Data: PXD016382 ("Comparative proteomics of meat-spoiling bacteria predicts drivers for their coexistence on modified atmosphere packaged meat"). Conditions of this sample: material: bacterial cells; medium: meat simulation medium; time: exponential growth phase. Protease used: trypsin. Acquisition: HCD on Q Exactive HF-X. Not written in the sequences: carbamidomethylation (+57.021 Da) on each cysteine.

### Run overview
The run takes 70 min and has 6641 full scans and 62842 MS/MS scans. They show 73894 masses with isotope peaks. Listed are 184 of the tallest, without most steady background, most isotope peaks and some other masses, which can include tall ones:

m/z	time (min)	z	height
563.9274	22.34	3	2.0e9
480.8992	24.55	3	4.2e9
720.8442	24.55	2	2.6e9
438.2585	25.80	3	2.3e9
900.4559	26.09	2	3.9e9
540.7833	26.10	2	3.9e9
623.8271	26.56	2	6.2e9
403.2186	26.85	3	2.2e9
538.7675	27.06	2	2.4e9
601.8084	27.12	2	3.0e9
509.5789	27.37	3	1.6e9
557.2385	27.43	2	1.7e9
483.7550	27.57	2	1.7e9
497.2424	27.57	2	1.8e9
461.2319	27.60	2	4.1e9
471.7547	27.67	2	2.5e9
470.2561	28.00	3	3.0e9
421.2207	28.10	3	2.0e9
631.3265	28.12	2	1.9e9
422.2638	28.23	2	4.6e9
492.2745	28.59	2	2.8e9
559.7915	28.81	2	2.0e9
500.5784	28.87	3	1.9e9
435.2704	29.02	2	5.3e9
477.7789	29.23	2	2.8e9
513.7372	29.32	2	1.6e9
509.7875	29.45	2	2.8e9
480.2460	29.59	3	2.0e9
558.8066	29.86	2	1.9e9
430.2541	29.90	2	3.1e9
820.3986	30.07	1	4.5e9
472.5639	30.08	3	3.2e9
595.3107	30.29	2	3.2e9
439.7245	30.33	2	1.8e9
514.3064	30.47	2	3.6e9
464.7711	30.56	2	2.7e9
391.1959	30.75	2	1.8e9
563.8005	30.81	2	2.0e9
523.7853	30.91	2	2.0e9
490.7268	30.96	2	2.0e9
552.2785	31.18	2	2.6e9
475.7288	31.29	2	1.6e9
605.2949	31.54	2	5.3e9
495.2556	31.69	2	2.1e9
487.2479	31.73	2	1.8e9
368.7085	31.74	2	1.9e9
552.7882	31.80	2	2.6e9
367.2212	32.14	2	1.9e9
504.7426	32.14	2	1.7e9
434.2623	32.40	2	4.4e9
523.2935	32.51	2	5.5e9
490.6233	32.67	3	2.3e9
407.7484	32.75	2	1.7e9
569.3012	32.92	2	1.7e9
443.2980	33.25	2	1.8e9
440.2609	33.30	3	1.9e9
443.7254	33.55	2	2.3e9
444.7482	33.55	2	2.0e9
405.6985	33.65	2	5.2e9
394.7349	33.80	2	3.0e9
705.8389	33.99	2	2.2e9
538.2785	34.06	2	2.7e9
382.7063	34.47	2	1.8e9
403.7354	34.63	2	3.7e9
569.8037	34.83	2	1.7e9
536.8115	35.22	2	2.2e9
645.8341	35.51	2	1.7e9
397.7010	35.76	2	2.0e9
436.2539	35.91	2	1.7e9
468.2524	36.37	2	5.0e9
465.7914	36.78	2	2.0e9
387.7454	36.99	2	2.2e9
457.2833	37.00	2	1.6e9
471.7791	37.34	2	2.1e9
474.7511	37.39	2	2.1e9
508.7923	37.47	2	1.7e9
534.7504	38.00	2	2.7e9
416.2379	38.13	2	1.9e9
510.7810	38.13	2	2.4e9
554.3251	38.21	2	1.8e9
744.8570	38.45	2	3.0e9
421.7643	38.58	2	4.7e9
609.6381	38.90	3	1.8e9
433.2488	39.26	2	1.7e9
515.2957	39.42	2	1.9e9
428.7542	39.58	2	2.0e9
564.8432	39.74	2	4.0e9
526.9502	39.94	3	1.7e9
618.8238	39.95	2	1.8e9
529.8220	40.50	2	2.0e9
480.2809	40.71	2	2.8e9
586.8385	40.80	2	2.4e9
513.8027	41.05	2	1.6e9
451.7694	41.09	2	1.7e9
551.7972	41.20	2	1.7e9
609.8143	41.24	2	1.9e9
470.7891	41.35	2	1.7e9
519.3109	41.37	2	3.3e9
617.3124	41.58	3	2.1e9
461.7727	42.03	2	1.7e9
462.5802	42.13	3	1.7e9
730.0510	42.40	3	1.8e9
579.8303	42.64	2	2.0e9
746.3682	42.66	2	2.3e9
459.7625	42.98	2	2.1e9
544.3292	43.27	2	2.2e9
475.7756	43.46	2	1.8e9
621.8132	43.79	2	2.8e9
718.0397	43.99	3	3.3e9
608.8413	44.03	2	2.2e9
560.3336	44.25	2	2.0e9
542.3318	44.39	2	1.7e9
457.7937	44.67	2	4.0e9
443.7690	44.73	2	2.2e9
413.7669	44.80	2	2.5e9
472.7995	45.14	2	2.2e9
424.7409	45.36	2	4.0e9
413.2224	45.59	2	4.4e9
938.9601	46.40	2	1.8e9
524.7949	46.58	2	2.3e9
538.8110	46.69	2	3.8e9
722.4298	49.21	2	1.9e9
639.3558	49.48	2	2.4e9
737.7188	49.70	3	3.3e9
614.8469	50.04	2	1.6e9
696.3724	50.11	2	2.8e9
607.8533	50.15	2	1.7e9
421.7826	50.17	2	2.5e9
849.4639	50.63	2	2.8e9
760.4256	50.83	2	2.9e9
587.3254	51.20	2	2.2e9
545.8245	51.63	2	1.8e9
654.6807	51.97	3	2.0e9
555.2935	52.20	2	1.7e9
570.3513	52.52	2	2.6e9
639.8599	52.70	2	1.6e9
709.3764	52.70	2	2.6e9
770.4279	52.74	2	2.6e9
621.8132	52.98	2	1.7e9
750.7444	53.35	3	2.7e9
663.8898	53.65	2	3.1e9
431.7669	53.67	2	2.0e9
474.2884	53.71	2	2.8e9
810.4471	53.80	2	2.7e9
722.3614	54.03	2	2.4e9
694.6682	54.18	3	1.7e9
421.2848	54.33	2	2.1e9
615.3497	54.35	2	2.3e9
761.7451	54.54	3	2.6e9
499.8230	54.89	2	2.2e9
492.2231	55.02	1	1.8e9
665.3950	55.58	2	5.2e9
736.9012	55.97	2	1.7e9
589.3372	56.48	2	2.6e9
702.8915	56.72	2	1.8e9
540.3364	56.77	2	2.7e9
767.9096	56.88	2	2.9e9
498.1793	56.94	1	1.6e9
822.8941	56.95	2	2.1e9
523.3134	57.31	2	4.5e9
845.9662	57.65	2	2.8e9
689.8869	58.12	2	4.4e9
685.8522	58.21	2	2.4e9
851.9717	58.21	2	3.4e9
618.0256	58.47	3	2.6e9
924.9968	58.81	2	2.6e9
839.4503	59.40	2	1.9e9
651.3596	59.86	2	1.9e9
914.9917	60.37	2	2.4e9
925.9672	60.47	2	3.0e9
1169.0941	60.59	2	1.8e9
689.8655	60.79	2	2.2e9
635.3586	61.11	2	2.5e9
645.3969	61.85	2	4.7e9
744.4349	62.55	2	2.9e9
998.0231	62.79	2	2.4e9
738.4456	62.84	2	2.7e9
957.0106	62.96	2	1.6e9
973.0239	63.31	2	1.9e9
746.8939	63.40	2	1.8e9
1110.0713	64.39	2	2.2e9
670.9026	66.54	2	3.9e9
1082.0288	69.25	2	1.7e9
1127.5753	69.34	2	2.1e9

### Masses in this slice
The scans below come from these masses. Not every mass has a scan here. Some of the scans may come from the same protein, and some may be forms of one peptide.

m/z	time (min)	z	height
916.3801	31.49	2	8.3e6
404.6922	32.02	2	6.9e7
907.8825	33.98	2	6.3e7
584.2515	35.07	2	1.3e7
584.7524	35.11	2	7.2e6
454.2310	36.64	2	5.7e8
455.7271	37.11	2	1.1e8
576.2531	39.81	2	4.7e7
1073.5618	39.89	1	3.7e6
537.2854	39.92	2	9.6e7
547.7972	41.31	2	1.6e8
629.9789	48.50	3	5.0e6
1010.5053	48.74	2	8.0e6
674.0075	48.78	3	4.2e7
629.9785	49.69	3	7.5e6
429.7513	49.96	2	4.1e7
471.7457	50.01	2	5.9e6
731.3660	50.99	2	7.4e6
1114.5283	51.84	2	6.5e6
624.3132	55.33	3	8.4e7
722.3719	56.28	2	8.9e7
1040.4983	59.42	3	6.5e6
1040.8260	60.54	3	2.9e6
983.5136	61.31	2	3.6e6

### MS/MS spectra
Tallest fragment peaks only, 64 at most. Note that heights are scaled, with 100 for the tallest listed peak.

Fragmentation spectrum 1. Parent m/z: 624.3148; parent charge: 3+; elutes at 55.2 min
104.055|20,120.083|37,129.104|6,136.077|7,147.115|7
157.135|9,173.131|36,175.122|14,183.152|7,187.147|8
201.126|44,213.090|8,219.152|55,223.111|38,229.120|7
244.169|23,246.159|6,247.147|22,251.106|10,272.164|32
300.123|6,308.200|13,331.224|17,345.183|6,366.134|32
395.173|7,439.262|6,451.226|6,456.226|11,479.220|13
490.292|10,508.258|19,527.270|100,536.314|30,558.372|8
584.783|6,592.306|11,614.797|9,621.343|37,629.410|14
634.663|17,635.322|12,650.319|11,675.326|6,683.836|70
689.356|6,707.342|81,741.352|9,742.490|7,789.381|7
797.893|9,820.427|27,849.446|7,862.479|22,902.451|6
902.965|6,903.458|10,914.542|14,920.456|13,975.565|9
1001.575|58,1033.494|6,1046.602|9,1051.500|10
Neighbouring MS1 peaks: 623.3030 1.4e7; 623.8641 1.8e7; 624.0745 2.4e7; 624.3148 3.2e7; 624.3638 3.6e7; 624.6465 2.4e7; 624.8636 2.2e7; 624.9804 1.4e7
Fragment ions:
175.122 y1 +R
246.159 y2 +A
490.292 y4 +ML
650.319 y5 +C
707.342 y6 +G
820.427 y7 +I
395.173 b4
508.258 b5 +I
621.343 b6 +I
920.456 b9 +PDS
1051.500 b10 +M
902.451 b9-H2O
1033.494 b10-H2O
300.123 int(PDS)
439.262 int(IIPD)
104.055 immonium M
Best match: AGHEIIPDSMIGCMLAR
ID confidence: confident
Apparently also in the isolation window: VFSGDIAAAVGLK (2+), giving y1 147.115, b2 247.147, y6 558.372, y7 629.410, y8 742.490, y10 914.542, y11 1001.575

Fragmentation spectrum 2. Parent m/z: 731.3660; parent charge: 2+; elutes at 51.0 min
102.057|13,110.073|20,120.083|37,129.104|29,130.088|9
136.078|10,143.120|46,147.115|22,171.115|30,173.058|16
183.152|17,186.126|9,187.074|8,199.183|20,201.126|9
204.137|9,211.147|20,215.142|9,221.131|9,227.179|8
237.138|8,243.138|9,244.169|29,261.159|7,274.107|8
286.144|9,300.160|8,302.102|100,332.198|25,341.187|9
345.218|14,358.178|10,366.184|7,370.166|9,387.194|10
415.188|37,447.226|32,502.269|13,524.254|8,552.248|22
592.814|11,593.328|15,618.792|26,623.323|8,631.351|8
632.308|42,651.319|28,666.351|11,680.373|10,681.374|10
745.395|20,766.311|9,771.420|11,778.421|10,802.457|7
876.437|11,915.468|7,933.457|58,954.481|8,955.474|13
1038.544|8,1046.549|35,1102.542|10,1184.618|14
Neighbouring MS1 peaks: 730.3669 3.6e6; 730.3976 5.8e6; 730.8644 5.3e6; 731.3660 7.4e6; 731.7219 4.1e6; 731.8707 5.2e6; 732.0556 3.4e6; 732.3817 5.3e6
Fragment ions:
147.115 y1 +K
244.169 y2 +P
345.218 y3 +T
954.481 y8
171.115 b2 +GL
129.104 y1-H2O
130.088 y1-NH3
341.187 b4-H2O
143.120 a2
120.083 immonium F
Best match: GLSTFDM[Oxidation]VTFTPK with an M+2 precursor
ID confidence: leaning

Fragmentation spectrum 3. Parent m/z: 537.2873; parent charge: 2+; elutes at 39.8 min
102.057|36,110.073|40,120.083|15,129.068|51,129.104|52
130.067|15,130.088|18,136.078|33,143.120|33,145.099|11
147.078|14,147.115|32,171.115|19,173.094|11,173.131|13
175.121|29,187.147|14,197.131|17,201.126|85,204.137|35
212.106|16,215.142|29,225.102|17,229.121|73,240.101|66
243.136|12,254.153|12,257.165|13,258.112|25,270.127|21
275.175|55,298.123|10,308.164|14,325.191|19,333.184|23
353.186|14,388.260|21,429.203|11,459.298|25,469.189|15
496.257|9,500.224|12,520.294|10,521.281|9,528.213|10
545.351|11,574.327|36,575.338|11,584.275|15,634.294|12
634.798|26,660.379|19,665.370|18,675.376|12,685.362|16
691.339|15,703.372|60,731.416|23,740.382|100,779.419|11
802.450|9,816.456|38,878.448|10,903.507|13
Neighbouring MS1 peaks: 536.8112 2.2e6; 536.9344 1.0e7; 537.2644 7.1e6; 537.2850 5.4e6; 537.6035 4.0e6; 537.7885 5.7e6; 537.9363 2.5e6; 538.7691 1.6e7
Fragment ions:
147.115 y1 +K
204.137 y2 +G
275.175 y3 +A
388.260 y4 +L
459.298 y5 +A
574.327 y6 +D
703.372 y7 +E
816.456 y8 +I
258.112 b2 +EQ
129.104 y1-H2O
130.088 y1-NH3
257.165 y3-H2O
685.362 y7-H2O
240.101 b2-H2O
353.186 b3-H2O
102.057 a1
429.203 int(IEDA)
Best match: EQIEDALAGK
ID confidence: confident

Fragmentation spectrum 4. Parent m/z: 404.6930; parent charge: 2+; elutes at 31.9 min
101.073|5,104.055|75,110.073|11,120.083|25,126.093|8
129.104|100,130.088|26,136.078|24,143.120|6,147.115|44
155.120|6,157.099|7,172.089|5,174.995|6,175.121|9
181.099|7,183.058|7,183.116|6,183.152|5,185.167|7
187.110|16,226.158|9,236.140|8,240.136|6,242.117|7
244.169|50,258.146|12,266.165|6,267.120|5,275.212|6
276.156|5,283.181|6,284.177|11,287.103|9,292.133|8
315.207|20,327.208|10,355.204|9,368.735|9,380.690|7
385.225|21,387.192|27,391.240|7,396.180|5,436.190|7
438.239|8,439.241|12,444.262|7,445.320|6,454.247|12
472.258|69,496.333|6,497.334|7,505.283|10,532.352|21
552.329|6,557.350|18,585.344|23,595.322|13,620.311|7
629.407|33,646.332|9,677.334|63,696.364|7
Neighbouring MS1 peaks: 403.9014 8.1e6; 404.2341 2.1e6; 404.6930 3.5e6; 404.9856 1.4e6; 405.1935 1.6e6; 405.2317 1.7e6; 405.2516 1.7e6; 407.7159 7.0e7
Fragment ions:
147.115 y1 +K
244.169 y2 +P
391.240 y3 +F
505.283 y4 +N
620.311 y5 +D
677.334 y6 +G
129.104 y1-H2O
130.088 y1-NH3
226.158 y2-H2O
396.180 parent-NH3(2+)
287.103 int(GDN)
104.055 immonium M
120.083 immonium F
Best match: MGDNFPK
ID confidence: confident
Apparently also in the isolation window: RIDSLPSGLKK (3+), giving y2 275.212, b3 385.225, y4 445.320, b4 472.258, y5 532.352, b5 585.344, y6 629.407

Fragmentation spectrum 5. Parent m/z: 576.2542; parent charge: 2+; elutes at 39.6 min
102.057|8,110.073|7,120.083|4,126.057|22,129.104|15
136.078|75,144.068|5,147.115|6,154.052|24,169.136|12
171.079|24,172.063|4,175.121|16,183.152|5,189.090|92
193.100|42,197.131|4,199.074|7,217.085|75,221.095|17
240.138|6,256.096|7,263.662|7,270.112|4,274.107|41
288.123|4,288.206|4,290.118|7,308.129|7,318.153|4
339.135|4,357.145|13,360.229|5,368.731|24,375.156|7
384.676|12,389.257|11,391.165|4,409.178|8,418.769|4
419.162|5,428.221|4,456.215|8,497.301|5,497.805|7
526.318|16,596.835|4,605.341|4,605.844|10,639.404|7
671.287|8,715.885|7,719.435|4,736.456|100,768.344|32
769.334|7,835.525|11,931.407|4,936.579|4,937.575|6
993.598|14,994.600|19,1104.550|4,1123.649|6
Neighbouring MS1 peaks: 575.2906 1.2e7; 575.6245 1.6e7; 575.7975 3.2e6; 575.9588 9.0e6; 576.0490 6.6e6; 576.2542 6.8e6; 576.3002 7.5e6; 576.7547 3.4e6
Fragment ions:
175.121 y1 +R
671.287 y5
768.344 y6 +P
384.676 y6(2+)
931.407 y7 +Y
221.095 b2 +GY
193.100 a2
136.078 immonium Y
Best match: GYYPSYMDR
ID confidence: confident

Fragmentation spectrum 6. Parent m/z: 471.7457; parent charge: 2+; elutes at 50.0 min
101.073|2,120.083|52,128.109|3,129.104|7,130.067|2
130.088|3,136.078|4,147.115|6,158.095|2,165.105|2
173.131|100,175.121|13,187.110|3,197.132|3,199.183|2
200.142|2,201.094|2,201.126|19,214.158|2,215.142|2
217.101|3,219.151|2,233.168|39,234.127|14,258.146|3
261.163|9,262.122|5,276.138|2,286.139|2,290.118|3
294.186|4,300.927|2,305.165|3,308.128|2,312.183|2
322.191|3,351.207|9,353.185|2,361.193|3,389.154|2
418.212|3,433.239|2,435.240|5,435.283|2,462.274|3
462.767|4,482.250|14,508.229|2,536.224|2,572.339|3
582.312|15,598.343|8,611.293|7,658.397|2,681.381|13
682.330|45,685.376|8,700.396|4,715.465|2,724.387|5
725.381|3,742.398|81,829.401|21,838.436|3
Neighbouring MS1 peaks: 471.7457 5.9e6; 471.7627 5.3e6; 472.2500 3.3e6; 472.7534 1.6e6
Fragment ions:
147.115 y1 +K
294.186 y2 +F
351.207 y3 +G
482.250 y4 +M
611.293 y5 +E
682.330 y6 +A
829.401 y7 +F
261.163 b2 +LF
129.104 y1-H2O
130.088 y1-NH3
233.168 a2
389.154 int(AEMG)
120.083 immonium F
Best match: LFAEMGFK
ID confidence: confident
Apparently also in the isolation window: NFVFPYR (2+), giving y1 175.121, b2 262.122, b3 361.193, y3 435.240, y4 582.312, y5 681.381

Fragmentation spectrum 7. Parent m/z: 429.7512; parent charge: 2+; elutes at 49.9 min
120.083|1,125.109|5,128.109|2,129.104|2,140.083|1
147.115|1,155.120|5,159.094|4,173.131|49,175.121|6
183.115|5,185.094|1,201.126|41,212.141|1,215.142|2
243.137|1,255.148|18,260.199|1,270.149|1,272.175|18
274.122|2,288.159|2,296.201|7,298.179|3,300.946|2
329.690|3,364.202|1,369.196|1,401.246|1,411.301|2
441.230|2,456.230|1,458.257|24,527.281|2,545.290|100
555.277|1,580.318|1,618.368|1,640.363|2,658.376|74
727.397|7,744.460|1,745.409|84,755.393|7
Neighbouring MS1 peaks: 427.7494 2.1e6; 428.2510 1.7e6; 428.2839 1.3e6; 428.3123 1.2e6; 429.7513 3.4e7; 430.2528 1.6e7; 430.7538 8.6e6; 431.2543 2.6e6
Fragment ions:
175.121 y1 +R
272.175 y2 +P
458.257 y3 +W
545.290 y4 +S
658.376 y5 +I
329.690 y5(2+)
745.409 y6 +S
201.126 b2 +LS
401.246 b4 +IS
255.148 y2-NH3
441.230 y3-NH3
527.281 y4-H2O
640.363 y5-H2O
727.397 y6-H2O
364.202 y6-H2O(2+)
183.115 b2-H2O
296.201 b3-H2O
173.131 a2
270.149 int(SIS-H2O)
274.122 int(SW)
288.159 int(SIS)
159.094 immonium W
Best match: LSISWPR
ID confidence: confident

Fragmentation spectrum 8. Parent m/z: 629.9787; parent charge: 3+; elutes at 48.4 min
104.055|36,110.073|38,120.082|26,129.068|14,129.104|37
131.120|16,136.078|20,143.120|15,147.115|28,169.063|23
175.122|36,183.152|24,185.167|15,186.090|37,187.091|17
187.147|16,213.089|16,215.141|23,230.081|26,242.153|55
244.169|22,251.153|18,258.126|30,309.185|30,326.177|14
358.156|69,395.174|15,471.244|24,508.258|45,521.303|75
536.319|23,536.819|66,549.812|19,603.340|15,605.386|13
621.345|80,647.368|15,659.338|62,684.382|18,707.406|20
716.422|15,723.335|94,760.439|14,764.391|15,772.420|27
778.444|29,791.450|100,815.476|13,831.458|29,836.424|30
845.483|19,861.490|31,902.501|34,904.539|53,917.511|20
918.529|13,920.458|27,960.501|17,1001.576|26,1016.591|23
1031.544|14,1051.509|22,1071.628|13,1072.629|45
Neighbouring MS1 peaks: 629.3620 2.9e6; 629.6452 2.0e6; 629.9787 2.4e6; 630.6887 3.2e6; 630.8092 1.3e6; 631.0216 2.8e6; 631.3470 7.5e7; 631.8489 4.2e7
Fragment ions:
175.122 y1 +R
723.335 y6
836.424 y7 +I
129.068 b2 +AG
395.174 b4 +HE
508.258 b5 +I
621.345 b6 +I
920.458 b9 +PDS
1051.509 b10 +M
659.338 y6-CH4SO
772.420 y7-CH4SO
603.340 b6-H2O
326.177 int(IPD)
104.055 immonium M
110.073 immonium H
Best match: AGHEIIPDSMIGCM[Oxidation]LAR with an M+1 precursor
ID confidence: confident

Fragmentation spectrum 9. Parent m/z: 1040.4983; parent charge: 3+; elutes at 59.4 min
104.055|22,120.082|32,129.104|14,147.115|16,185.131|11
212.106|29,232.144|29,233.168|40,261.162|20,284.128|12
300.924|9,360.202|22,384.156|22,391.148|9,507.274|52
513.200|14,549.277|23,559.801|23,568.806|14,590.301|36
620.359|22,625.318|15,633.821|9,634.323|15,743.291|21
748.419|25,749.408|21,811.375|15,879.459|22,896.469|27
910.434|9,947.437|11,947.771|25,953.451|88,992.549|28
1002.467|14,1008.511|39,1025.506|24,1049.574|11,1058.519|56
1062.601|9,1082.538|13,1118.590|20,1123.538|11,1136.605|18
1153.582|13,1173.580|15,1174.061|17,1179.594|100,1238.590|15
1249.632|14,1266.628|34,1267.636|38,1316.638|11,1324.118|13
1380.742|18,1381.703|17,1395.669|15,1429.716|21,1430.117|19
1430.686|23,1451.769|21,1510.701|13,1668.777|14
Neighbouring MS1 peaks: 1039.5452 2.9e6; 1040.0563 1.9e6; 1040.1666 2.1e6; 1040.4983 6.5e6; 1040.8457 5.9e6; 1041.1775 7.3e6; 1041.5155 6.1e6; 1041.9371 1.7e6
Fragment ions:
147.115 y1 +K
549.277 y4 +ECL
811.375 y6 +FD
910.434 y7 +V
1153.582 y9 +DK
1316.638 y10 +Y
1058.519 y18(2+)
1173.580 y20(2+) +TE
1324.118 y23(2+) +GDE
1002.467 y26(3+) +FPN
261.162 b2 +IF
129.104 y1-H2O
233.168 a2
120.082 immonium F
Best match: IFPNGDETEPNEAGLAFYDKVFDECLK with an M+1 precursor
ID confidence: leaning
Could also be: IFPN[Deamidated]GDETEPNEAGLAFYDKVFDECLK (doubtful)

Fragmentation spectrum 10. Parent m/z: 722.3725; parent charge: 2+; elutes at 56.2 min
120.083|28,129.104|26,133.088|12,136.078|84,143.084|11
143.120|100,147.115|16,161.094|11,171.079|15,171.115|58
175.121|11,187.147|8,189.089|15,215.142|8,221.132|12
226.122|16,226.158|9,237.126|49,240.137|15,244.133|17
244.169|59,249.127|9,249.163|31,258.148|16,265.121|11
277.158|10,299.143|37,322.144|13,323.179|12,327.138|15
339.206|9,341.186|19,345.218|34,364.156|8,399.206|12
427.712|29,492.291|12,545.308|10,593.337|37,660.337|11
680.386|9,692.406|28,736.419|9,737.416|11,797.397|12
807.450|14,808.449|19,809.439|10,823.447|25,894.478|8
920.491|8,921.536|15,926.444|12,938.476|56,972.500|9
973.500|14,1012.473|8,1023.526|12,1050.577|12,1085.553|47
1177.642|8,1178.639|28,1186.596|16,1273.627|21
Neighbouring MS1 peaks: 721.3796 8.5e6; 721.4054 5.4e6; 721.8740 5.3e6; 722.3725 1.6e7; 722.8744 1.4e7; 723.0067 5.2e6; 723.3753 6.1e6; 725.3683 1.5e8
Fragment ions:
147.115 y1 +K
244.169 y2 +P
345.218 y3 +T
492.291 y4 +F
593.337 y5 +T
692.406 y6 +V
823.447 y7 +M
938.476 y8 +D
1085.553 y9 +F
1186.596 y10 +T
1273.627 y11 +S
171.115 b2 +GL
258.148 b3 +S
129.104 y1-H2O
226.158 y2-H2O
240.137 b3-H2O
341.186 b4-H2O
143.120 a2
161.094 int(ST-CO)
171.079 int(ST-H2O)
189.089 int(ST)
221.132 int(TF-CO)
249.127 int(TF)
364.156 int(TFD)
120.083 immonium F
Best match: GLSTFDMVTFTPK
ID confidence: confident
Apparently also in the isolation window: YLDKEFTDILEHDLQER (3+), giving y1 175.121, b2 277.158, y4 545.308, y5 660.337, y6 797.397, y7 926.444, b8 1012.473

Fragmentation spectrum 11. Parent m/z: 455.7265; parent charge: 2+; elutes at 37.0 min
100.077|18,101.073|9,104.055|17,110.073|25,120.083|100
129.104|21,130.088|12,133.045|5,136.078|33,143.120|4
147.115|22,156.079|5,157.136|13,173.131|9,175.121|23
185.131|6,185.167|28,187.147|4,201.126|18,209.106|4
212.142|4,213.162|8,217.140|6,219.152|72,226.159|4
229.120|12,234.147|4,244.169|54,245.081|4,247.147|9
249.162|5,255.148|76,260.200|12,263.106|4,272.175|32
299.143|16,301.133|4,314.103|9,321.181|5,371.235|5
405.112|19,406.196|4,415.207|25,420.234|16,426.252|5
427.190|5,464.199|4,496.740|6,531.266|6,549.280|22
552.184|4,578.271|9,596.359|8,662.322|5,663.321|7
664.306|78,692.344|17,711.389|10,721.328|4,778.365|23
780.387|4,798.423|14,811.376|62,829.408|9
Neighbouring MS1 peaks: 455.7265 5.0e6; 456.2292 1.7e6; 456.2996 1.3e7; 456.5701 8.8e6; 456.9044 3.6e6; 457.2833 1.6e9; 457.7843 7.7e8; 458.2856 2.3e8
Fragment ions:
147.115 y1 +K
260.200 y2 +L
420.234 y3 +C
549.280 y4 +E
664.306 y5 +D
811.376 y6 +F
406.196 y6(2+)
247.147 b2 +VF
129.104 y1-H2O
130.088 y1-NH3
531.266 y4-H2O
219.152 a2
405.112 int(DEC)
552.184 int(FDEC)
120.083 immonium F
133.045 immonium C(cam)
Best match: VFDECLK
ID confidence: confident

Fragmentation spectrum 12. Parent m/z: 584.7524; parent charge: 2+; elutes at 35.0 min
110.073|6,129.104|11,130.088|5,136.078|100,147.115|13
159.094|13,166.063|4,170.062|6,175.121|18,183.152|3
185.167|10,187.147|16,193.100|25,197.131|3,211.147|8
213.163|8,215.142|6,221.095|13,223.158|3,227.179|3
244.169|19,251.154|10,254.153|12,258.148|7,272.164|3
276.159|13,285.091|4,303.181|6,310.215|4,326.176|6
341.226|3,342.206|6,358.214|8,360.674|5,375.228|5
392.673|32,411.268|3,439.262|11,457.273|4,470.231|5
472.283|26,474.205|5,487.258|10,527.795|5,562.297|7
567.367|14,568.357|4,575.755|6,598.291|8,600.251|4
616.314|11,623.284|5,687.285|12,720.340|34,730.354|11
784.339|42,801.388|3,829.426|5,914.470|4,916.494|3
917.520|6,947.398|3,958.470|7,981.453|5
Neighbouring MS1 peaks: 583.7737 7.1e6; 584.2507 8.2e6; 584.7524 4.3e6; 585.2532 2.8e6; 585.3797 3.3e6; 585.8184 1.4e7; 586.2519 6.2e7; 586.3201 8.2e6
Fragment ions:
175.121 y1 +R
600.251 y4 +YM[Oxidation]D
687.285 y5 +S
784.339 y6 +P
392.673 y6(2+)
947.398 y7 +Y
474.205 y7(2+)
221.095 b2 +GY
623.284 y5-CH4SO
720.340 y6-CH4SO
360.674 y6-CH4SO(2+)
193.100 a2
136.078 immonium Y
Best match: GYYPSYM[Oxidation]DR with an M+1 precursor
ID confidence: confident

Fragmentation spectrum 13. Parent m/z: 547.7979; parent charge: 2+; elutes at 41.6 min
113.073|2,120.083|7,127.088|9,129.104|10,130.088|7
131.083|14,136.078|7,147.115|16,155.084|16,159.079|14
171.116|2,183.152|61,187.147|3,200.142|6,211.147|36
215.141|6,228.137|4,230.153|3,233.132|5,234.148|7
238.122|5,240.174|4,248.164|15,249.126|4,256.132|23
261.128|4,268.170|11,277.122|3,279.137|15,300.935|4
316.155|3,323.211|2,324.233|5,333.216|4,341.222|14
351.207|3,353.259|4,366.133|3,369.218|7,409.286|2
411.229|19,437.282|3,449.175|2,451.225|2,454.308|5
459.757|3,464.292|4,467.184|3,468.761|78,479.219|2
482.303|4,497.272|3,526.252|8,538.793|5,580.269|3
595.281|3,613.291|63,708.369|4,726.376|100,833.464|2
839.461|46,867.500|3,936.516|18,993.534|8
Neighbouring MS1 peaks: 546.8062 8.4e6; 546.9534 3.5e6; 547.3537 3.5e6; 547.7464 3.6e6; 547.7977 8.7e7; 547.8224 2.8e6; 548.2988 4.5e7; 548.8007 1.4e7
Fragment ions:
147.115 y1 +K
248.164 y2 +T
411.229 y3 +Y
613.291 y5 +SD
726.376 y6 +L
839.461 y7 +L
936.516 y8 +P
468.761 y8(2+)
993.534 y9 +G
497.272 y9(2+)
159.079 b2 +TG
256.132 b3 +P
369.218 b4 +L
482.303 b5 +L
129.104 y1-H2O
130.088 y1-NH3
230.153 y2-H2O
595.281 y5-H2O
708.369 y6-H2O
459.757 y8-H2O(2+)
238.122 b3-H2O
351.207 b4-H2O
464.292 b5-H2O
131.083 a2
228.137 a3
341.222 a4
454.308 a5
538.793 parent-H2O(2+)
127.088 int(GP-CO)
155.084 int(GP)
183.152 int(PL-CO)
211.147 int(PL)
268.170 int(GPL)
316.155 int(LSD)
324.233 int(PLL)
366.133 int(SDY)
467.184 int(SDYT)
479.219 int(LSDY)
136.078 immonium Y
Best match: TGPLLSDYTK
ID confidence: confident

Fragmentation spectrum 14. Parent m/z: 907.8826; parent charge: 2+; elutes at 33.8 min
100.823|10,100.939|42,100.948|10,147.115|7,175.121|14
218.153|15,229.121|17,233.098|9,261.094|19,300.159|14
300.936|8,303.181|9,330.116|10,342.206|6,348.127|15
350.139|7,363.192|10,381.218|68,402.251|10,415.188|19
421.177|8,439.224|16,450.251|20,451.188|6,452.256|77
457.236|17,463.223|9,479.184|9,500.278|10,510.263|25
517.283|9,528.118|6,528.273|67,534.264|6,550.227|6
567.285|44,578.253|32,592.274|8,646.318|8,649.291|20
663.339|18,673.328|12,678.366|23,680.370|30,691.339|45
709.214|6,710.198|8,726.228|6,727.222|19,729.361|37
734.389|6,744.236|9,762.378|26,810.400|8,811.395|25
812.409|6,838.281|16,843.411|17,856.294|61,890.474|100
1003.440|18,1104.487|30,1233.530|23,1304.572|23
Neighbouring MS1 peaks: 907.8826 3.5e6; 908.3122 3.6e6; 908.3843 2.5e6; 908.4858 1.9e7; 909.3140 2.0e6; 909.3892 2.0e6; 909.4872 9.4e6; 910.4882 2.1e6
Fragment ions:
175.121 y1 +R
303.181 y2 +Q
402.251 y3 +V
517.283 y4 +D
729.361 y6 +PD
843.411 y7 +N
1003.440 y8 +C
1104.487 y9 +T
1233.530 y10 +E
1304.572 y11 +A
261.094 b2 +ME
348.127 b3 +S
330.116 b3-H2O
233.098 a2
Best match: MESYAETCNPDDVQR
ID confidence: confident

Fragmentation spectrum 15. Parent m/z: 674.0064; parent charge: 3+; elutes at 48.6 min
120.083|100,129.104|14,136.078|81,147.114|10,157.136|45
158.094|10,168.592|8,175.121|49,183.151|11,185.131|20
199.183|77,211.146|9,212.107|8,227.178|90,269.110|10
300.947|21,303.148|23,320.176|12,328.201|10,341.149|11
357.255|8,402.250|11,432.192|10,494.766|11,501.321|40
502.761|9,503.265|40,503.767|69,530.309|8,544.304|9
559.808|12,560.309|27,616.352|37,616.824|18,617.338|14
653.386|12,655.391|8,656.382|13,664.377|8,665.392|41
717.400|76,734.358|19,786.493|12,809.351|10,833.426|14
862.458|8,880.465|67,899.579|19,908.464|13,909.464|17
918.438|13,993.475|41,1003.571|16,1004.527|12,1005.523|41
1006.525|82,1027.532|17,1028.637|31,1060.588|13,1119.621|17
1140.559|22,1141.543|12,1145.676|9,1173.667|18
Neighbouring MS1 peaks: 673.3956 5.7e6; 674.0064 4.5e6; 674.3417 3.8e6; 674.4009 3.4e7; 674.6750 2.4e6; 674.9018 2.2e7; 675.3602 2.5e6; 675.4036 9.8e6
Fragment ions:
175.121 y1 +R
402.250 y3 +QV
501.321 y4 +V
616.352 y5 +D
717.400 y6 +T
880.465 y7 +Y
1027.532 y8 +F
918.438 y15(2+)
185.131 b2 +AL
993.475 b9
1140.559 b10 +F
158.094 y1-NH3
862.458 y7-H2O
432.192 b8-NH3(2+)
157.136 a2
120.083 immonium F
136.078 immonium Y
Best match: ALEEDHANLFYTDVQVR
ID confidence: confident

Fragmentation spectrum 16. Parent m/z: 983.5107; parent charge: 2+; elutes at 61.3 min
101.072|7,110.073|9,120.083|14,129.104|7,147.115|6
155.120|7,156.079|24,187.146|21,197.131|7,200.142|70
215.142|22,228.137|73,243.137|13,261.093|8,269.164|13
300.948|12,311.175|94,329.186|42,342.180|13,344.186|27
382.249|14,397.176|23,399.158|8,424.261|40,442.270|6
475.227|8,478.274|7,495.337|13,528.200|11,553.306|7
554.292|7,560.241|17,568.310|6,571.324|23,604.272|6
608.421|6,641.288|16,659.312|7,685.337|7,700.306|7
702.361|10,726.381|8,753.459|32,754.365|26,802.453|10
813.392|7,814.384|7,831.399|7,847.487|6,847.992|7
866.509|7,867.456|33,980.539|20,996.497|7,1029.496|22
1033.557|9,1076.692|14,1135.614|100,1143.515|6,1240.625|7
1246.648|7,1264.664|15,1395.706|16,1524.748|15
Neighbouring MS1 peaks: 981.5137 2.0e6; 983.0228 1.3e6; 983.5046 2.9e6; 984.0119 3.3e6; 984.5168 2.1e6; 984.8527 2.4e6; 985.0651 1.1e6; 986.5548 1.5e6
Fragment ions:
156.079 y1 +H
269.164 y2 +L
382.249 y3 +L
495.337 y4 +L
608.421 y5 +L
866.509 y7 +EE
1135.614 y10 +PGD
568.310 y10(2+)
1264.664 y11 +E
1395.706 y12 +M
1524.748 y13 +E
228.137 b2 +NI
329.186 b3 +T
442.270 b4 +I
571.324 b5 +E
702.361 b6 +M
831.399 b7 +E
1246.648 y11-H2O
311.175 b3-H2O
424.261 b4-H2O
553.306 b5-H2O
554.292 b5-NH3
685.337 b6-NH3
813.392 b7-H2O
814.384 b7-NH3
200.142 a2
187.146 int(IT-CO)
197.131 int(IT-H2O)
215.142 int(IT)
243.137 int(IE)
261.093 int(EM)
344.186 int(TIE)
399.158 int(EPGD)
475.227 int(TIEM)
528.200 int(PGDEE)
641.288 int(PGDEEL)
110.073 immonium H
Best match: NITIEMEPGDEELLLLH
ID confidence: confident

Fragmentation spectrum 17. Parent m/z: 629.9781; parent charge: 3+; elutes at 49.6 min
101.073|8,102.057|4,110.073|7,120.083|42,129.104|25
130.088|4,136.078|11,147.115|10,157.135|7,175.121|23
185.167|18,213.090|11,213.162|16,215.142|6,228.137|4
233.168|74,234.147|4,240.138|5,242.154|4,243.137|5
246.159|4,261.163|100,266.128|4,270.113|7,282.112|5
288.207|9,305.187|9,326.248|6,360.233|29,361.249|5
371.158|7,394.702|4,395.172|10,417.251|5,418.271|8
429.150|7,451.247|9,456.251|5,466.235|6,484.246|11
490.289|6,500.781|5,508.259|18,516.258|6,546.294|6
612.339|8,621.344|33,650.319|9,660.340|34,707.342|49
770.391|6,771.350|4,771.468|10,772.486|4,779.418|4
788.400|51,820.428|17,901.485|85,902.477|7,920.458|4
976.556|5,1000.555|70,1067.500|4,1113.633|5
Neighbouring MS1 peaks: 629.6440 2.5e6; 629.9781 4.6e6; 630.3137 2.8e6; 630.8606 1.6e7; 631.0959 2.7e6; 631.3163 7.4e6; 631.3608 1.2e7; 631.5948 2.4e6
Fragment ions:
175.121 y1 +R
246.159 y2 +A
490.289 y4 +ML
650.319 y5 +C
707.342 y6 +G
820.428 y7 +I
266.128 b3 +AGH
395.172 b4 +E
508.259 b5 +I
621.344 b6 +I
920.458 b9 +PDS
1067.500 b10 +M[Oxidation]
101.073 a2
102.057 immonium E
110.073 immonium H
Best match: AGHEIIPDSM[Oxidation]IGCMLAR with an M+1 precursor
ID confidence: confident

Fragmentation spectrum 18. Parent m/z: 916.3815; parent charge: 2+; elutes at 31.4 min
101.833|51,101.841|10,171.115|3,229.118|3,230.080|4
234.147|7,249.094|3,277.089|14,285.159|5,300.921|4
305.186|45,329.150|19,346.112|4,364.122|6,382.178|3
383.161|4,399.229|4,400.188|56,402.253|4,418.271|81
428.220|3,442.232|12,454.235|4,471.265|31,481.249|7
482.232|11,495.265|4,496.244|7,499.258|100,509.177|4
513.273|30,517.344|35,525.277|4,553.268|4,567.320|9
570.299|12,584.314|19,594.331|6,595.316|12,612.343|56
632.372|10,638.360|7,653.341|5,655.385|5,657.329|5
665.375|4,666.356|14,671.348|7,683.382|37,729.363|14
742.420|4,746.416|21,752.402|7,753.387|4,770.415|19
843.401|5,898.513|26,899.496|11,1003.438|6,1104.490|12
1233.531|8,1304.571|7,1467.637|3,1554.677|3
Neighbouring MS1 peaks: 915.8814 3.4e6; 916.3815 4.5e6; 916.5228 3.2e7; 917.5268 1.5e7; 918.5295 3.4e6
Fragment ions:
402.253 y3 +VQR
729.363 y6 +PDD
843.401 y7 +N
1003.438 y8 +C
1104.490 y9 +T
1233.531 y10 +E
1304.571 y11 +A
1467.637 y12 +Y
1554.677 y13 +S
277.089 b2 +M[Oxidation]E
364.122 b3 +S
346.112 b3-H2O
509.177 b4-H2O
249.094 a2
Best match: M[Oxidation]ESYAETCNPDDVQR with an M+1 precursor
ID confidence: confident

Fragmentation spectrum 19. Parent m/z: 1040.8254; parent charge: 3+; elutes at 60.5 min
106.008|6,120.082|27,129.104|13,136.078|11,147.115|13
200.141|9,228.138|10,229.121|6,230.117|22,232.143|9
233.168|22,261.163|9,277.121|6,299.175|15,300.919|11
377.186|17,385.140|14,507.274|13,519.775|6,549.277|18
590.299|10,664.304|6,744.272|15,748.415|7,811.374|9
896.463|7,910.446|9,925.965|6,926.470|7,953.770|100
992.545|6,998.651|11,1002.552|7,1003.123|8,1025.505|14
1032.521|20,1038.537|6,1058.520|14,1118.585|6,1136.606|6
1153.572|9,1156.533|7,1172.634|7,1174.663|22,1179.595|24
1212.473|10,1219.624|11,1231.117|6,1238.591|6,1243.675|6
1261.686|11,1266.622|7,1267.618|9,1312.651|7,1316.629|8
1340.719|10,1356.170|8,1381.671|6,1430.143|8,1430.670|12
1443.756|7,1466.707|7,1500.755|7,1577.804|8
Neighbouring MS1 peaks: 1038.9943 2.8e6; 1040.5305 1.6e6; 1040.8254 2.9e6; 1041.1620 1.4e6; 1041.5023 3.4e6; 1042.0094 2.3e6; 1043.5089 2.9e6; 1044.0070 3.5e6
Fragment ions:
147.115 y1 +K
549.277 y4 +ECL
664.304 y5 +D
811.374 y6 +F
910.446 y7 +V
1038.537 y8 +K
519.775 y8(2+)
1153.572 y9 +D
1316.629 y10 +Y
1058.520 y18(2+)
1430.143 y25(2+)
953.770 y25(3+)
261.163 b2 +IF
129.104 y1-H2O
233.168 a2
385.140 int(PN[Deamidated]GD)
120.082 immonium F
136.078 immonium Y
Best match: IFPN[Deamidated]GDETEPNEAGLAFYDKVFDECLK with an M+1 precursor
ID confidence: fairly confident

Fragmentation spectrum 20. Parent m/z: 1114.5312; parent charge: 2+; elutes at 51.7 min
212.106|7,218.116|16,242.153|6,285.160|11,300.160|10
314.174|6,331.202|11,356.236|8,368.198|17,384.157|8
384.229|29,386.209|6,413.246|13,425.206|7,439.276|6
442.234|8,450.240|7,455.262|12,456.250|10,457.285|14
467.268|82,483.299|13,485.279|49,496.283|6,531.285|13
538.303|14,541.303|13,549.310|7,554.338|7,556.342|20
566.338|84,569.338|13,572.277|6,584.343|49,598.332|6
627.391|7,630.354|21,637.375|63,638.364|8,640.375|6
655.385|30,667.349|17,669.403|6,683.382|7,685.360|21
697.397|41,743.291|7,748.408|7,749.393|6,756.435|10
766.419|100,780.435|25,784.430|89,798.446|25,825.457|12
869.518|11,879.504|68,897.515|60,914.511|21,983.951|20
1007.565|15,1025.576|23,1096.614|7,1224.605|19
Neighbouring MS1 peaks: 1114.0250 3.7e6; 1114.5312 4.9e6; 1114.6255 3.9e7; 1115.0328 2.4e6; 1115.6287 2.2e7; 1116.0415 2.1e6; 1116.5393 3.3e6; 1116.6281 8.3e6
Fragment ions:
425.206 y3 +YDK
572.277 y4 +F
1224.605 y11
983.951 y18(2+)
Best match: IFPNGDETEPNEAGLAFYDK with an M+1 precursor
ID confidence: tentative

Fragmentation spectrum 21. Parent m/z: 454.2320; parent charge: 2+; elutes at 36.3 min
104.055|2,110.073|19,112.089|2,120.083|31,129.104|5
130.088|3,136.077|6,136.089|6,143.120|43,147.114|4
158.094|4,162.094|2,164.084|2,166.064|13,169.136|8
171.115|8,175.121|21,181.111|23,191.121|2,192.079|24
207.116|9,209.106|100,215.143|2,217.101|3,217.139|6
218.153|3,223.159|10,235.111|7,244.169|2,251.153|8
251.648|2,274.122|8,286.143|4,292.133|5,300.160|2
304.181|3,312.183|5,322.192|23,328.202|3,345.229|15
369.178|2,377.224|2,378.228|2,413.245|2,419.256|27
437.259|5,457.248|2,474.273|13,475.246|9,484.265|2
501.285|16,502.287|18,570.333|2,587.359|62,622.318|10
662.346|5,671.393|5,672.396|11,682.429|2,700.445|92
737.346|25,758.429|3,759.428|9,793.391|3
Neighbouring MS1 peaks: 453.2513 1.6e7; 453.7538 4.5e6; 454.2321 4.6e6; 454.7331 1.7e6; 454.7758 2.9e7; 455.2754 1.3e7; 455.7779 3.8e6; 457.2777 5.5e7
Fragment ions:
175.121 y1 +R
312.183 y2 +H
475.246 y3 +Y
622.318 y4 +F
737.346 y5 +D
369.178 y5(2+)
171.115 b2 +GI
286.143 b3 +D
158.094 y1-NH3
143.120 a2
110.073 immonium H
112.089 immonium R-NH3
120.083 immonium F
136.077 immonium Y
Best match: GIDFYHR
ID confidence: confident
Apparently also in the isolation window: FSGLPTQR (2+), giving b2 235.111, b3 292.133, y4 501.285, y6 671.393, y7 758.429

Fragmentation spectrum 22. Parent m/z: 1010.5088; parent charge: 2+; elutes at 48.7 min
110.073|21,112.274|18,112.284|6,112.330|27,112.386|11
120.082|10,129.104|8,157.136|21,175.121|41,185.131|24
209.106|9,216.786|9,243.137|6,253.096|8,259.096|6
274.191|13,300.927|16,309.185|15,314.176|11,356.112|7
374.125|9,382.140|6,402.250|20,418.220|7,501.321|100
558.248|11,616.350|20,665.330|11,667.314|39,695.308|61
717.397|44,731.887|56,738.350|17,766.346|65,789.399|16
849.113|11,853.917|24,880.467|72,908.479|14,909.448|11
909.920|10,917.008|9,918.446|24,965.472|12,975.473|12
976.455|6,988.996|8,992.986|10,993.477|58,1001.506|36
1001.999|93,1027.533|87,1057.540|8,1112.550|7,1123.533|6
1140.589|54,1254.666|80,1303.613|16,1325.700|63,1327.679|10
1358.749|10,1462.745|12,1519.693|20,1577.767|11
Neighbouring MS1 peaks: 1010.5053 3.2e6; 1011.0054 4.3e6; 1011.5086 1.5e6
The same neutral mass as scan 15, at another charge and at about the same time. Recurring here: scan 15's y1, y3, y4, y5, y6, y7, y8 and y15(2+).
Fragment ions:
175.121 y1 +R
274.191 y2 +V
402.250 y3 +Q
501.321 y4 +V
616.350 y5 +D
717.397 y6 +T
880.467 y7 +Y
1027.533 y8 +F
1254.666 y10 +NL
1325.700 y11 +A
731.887 y12(2+) +H
789.399 y13(2+) +D
853.917 y14(2+) +E
918.446 y15(2+) +E
185.131 b2 +AL
314.176 b3 +E
558.248 b5 +ED
695.308 b6 +H
766.346 b7 +A
993.477 b9 +NL
1303.613 b11 +FY
1519.693 b13 +TD
975.473 b9-H2O
976.455 b9-NH3
157.136 a2
667.314 a6
738.350 a7
1001.506 parent-H2O(2+)
1001.999 parent-NH3(2+)
209.106 int(HA)
243.137 int(LE)
253.096 int(DH)
259.096 int(EE)
356.112 int(EED-H2O)
374.125 int(EED)
382.140 int(EDH)
110.073 immonium H
120.082 immonium F
Best match: ALEEDHANLFYTDVQVR
ID confidence: confident

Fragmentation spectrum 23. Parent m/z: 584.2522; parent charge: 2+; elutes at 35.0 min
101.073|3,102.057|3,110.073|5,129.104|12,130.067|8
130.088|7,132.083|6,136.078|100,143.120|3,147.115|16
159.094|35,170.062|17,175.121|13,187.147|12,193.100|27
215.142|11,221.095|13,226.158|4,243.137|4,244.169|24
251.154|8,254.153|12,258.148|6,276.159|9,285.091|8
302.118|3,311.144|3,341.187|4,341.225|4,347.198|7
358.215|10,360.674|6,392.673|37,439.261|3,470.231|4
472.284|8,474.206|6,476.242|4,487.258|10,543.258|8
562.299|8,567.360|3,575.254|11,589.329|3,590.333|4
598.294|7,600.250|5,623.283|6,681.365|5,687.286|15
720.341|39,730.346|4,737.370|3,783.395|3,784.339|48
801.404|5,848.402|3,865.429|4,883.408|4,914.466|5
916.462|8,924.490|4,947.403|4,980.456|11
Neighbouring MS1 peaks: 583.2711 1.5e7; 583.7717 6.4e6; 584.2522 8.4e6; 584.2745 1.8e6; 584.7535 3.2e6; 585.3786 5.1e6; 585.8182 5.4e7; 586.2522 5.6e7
Compared with scan 5, the neutral mass is about 16.00 Da heavier. Recurring here: that scan's b2 and y1. Shifted by that mass, divided by the ion's charge: that scan's y5 to 687.286, y6 to 784.339, y6(2+) to 392.673, y7 to 947.403.
Fragment ions:
175.121 y1 +R
600.250 y4 +YM[Oxidation]D
687.286 y5 +S
784.339 y6 +P
392.673 y6(2+)
947.403 y7 +Y
474.206 y7(2+)
221.095 b2 +GY
623.283 y5-CH4SO
720.341 y6-CH4SO
360.674 y6-CH4SO(2+)
883.408 y7-CH4SO
193.100 a2
136.078 immonium Y
Best match: GYYPSYM[Oxidation]DR
ID confidence: confident

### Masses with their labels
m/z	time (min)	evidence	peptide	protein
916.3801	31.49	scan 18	M[Oxidation]ESYAETCNPDDVQR with an M+1 precursor	6-phospho-beta-glucosidase (A0AAW9K7Z4)
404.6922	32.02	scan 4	MGDNFPK	6-phospho-beta-glucosidase (A0AAW9K7Z4)
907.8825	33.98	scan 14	MESYAETCNPDDVQR	6-phospho-beta-glucosidase (A0AAW9K7Z4)
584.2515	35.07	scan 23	GYYPSYM[Oxidation]DR	6-phospho-beta-glucosidase (A0AAW9K7Z4)
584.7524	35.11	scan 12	GYYPSYM[Oxidation]DR with an M+1 precursor	6-phospho-beta-glucosidase (A0AAW9K7Z4)
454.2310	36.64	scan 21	GIDFYHR	6-phospho-beta-glucosidase (A0AAW9K7Z4)
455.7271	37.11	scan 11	VFDECLK	6-phospho-beta-glucosidase (A0AAW9K7Z4)
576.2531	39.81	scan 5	GYYPSYMDR	6-phospho-beta-glucosidase (A0AAW9K7Z4)
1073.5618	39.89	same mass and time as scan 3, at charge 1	EQIEDALAGK	6-phospho-beta-glucosidase (A0AAW9K7Z4)
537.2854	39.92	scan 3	EQIEDALAGK	6-phospho-beta-glucosidase (A0AAW9K7Z4)
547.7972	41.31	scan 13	TGPLLSDYTK	6-phospho-beta-glucosidase (A0AAW9K7Z4)
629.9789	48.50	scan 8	AGHEIIPDSMIGCM[Oxidation]LAR with an M+1 precursor	6-phospho-beta-glucosidase (A0AAW9K7Z4)
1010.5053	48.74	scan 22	ALEEDHANLFYTDVQVR	6-phospho-beta-glucosidase (A0AAW9K7Z4)
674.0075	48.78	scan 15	ALEEDHANLFYTDVQVR	6-phospho-beta-glucosidase (A0AAW9K7Z4)
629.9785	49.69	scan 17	AGHEIIPDSM[Oxidation]IGCMLAR with an M+1 precursor	6-phospho-beta-glucosidase (A0AAW9K7Z4)
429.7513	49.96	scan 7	LSISWPR	6-phospho-beta-glucosidase (A0AAW9K7Z4)
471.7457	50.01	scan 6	LFAEMGFK	6-phospho-beta-glucosidase (A0AAW9K7Z4)
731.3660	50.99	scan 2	GLSTFDM[Oxidation]VTFTPK with an M+2 precursor (uncertain)	6-phospho-beta-glucosidase (A0AAW9K7Z4), if the peptide is right
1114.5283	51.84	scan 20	IFPNGDETEPNEAGLAFYDK with an M+1 precursor (uncertain)	6-phospho-beta-glucosidase (A0AAW9K7Z4), if the peptide is right
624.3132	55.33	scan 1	AGHEIIPDSMIGCMLAR	6-phospho-beta-glucosidase (A0AAW9K7Z4)
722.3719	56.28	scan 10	GLSTFDMVTFTPK	6-phospho-beta-glucosidase (A0AAW9K7Z4)
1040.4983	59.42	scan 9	IFPNGDETEPNEAGLAFYDKVFDECLK with an M+1 precursor (uncertain)	6-phospho-beta-glucosidase (A0AAW9K7Z4)
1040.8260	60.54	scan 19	IFPN[Deamidated]GDETEPNEAGLAFYDKVFDECLK with an M+1 precursor	6-phospho-beta-glucosidase (A0AAW9K7Z4)
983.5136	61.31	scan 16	NITIEMEPGDEELLLLH	6-phospho-beta-glucosidase (A0AAW9K7Z4)

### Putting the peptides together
- Scans 1, 3, 4, 5, 6, 7, 8, 9, 10, 11, 12, 13, 14, 15, 16, 17, 18, 19, 21, 22 and 23: 14 peptides of 6-phospho-beta-glucosidase (RAK27_12910, A0AAW9K7Z4). These scans cover residues 32-44, 48-74, 77-83, 90-97, 101-134, 234-291 and 297-313 of its 485 residues. Scans 2 and 20 may belong here too.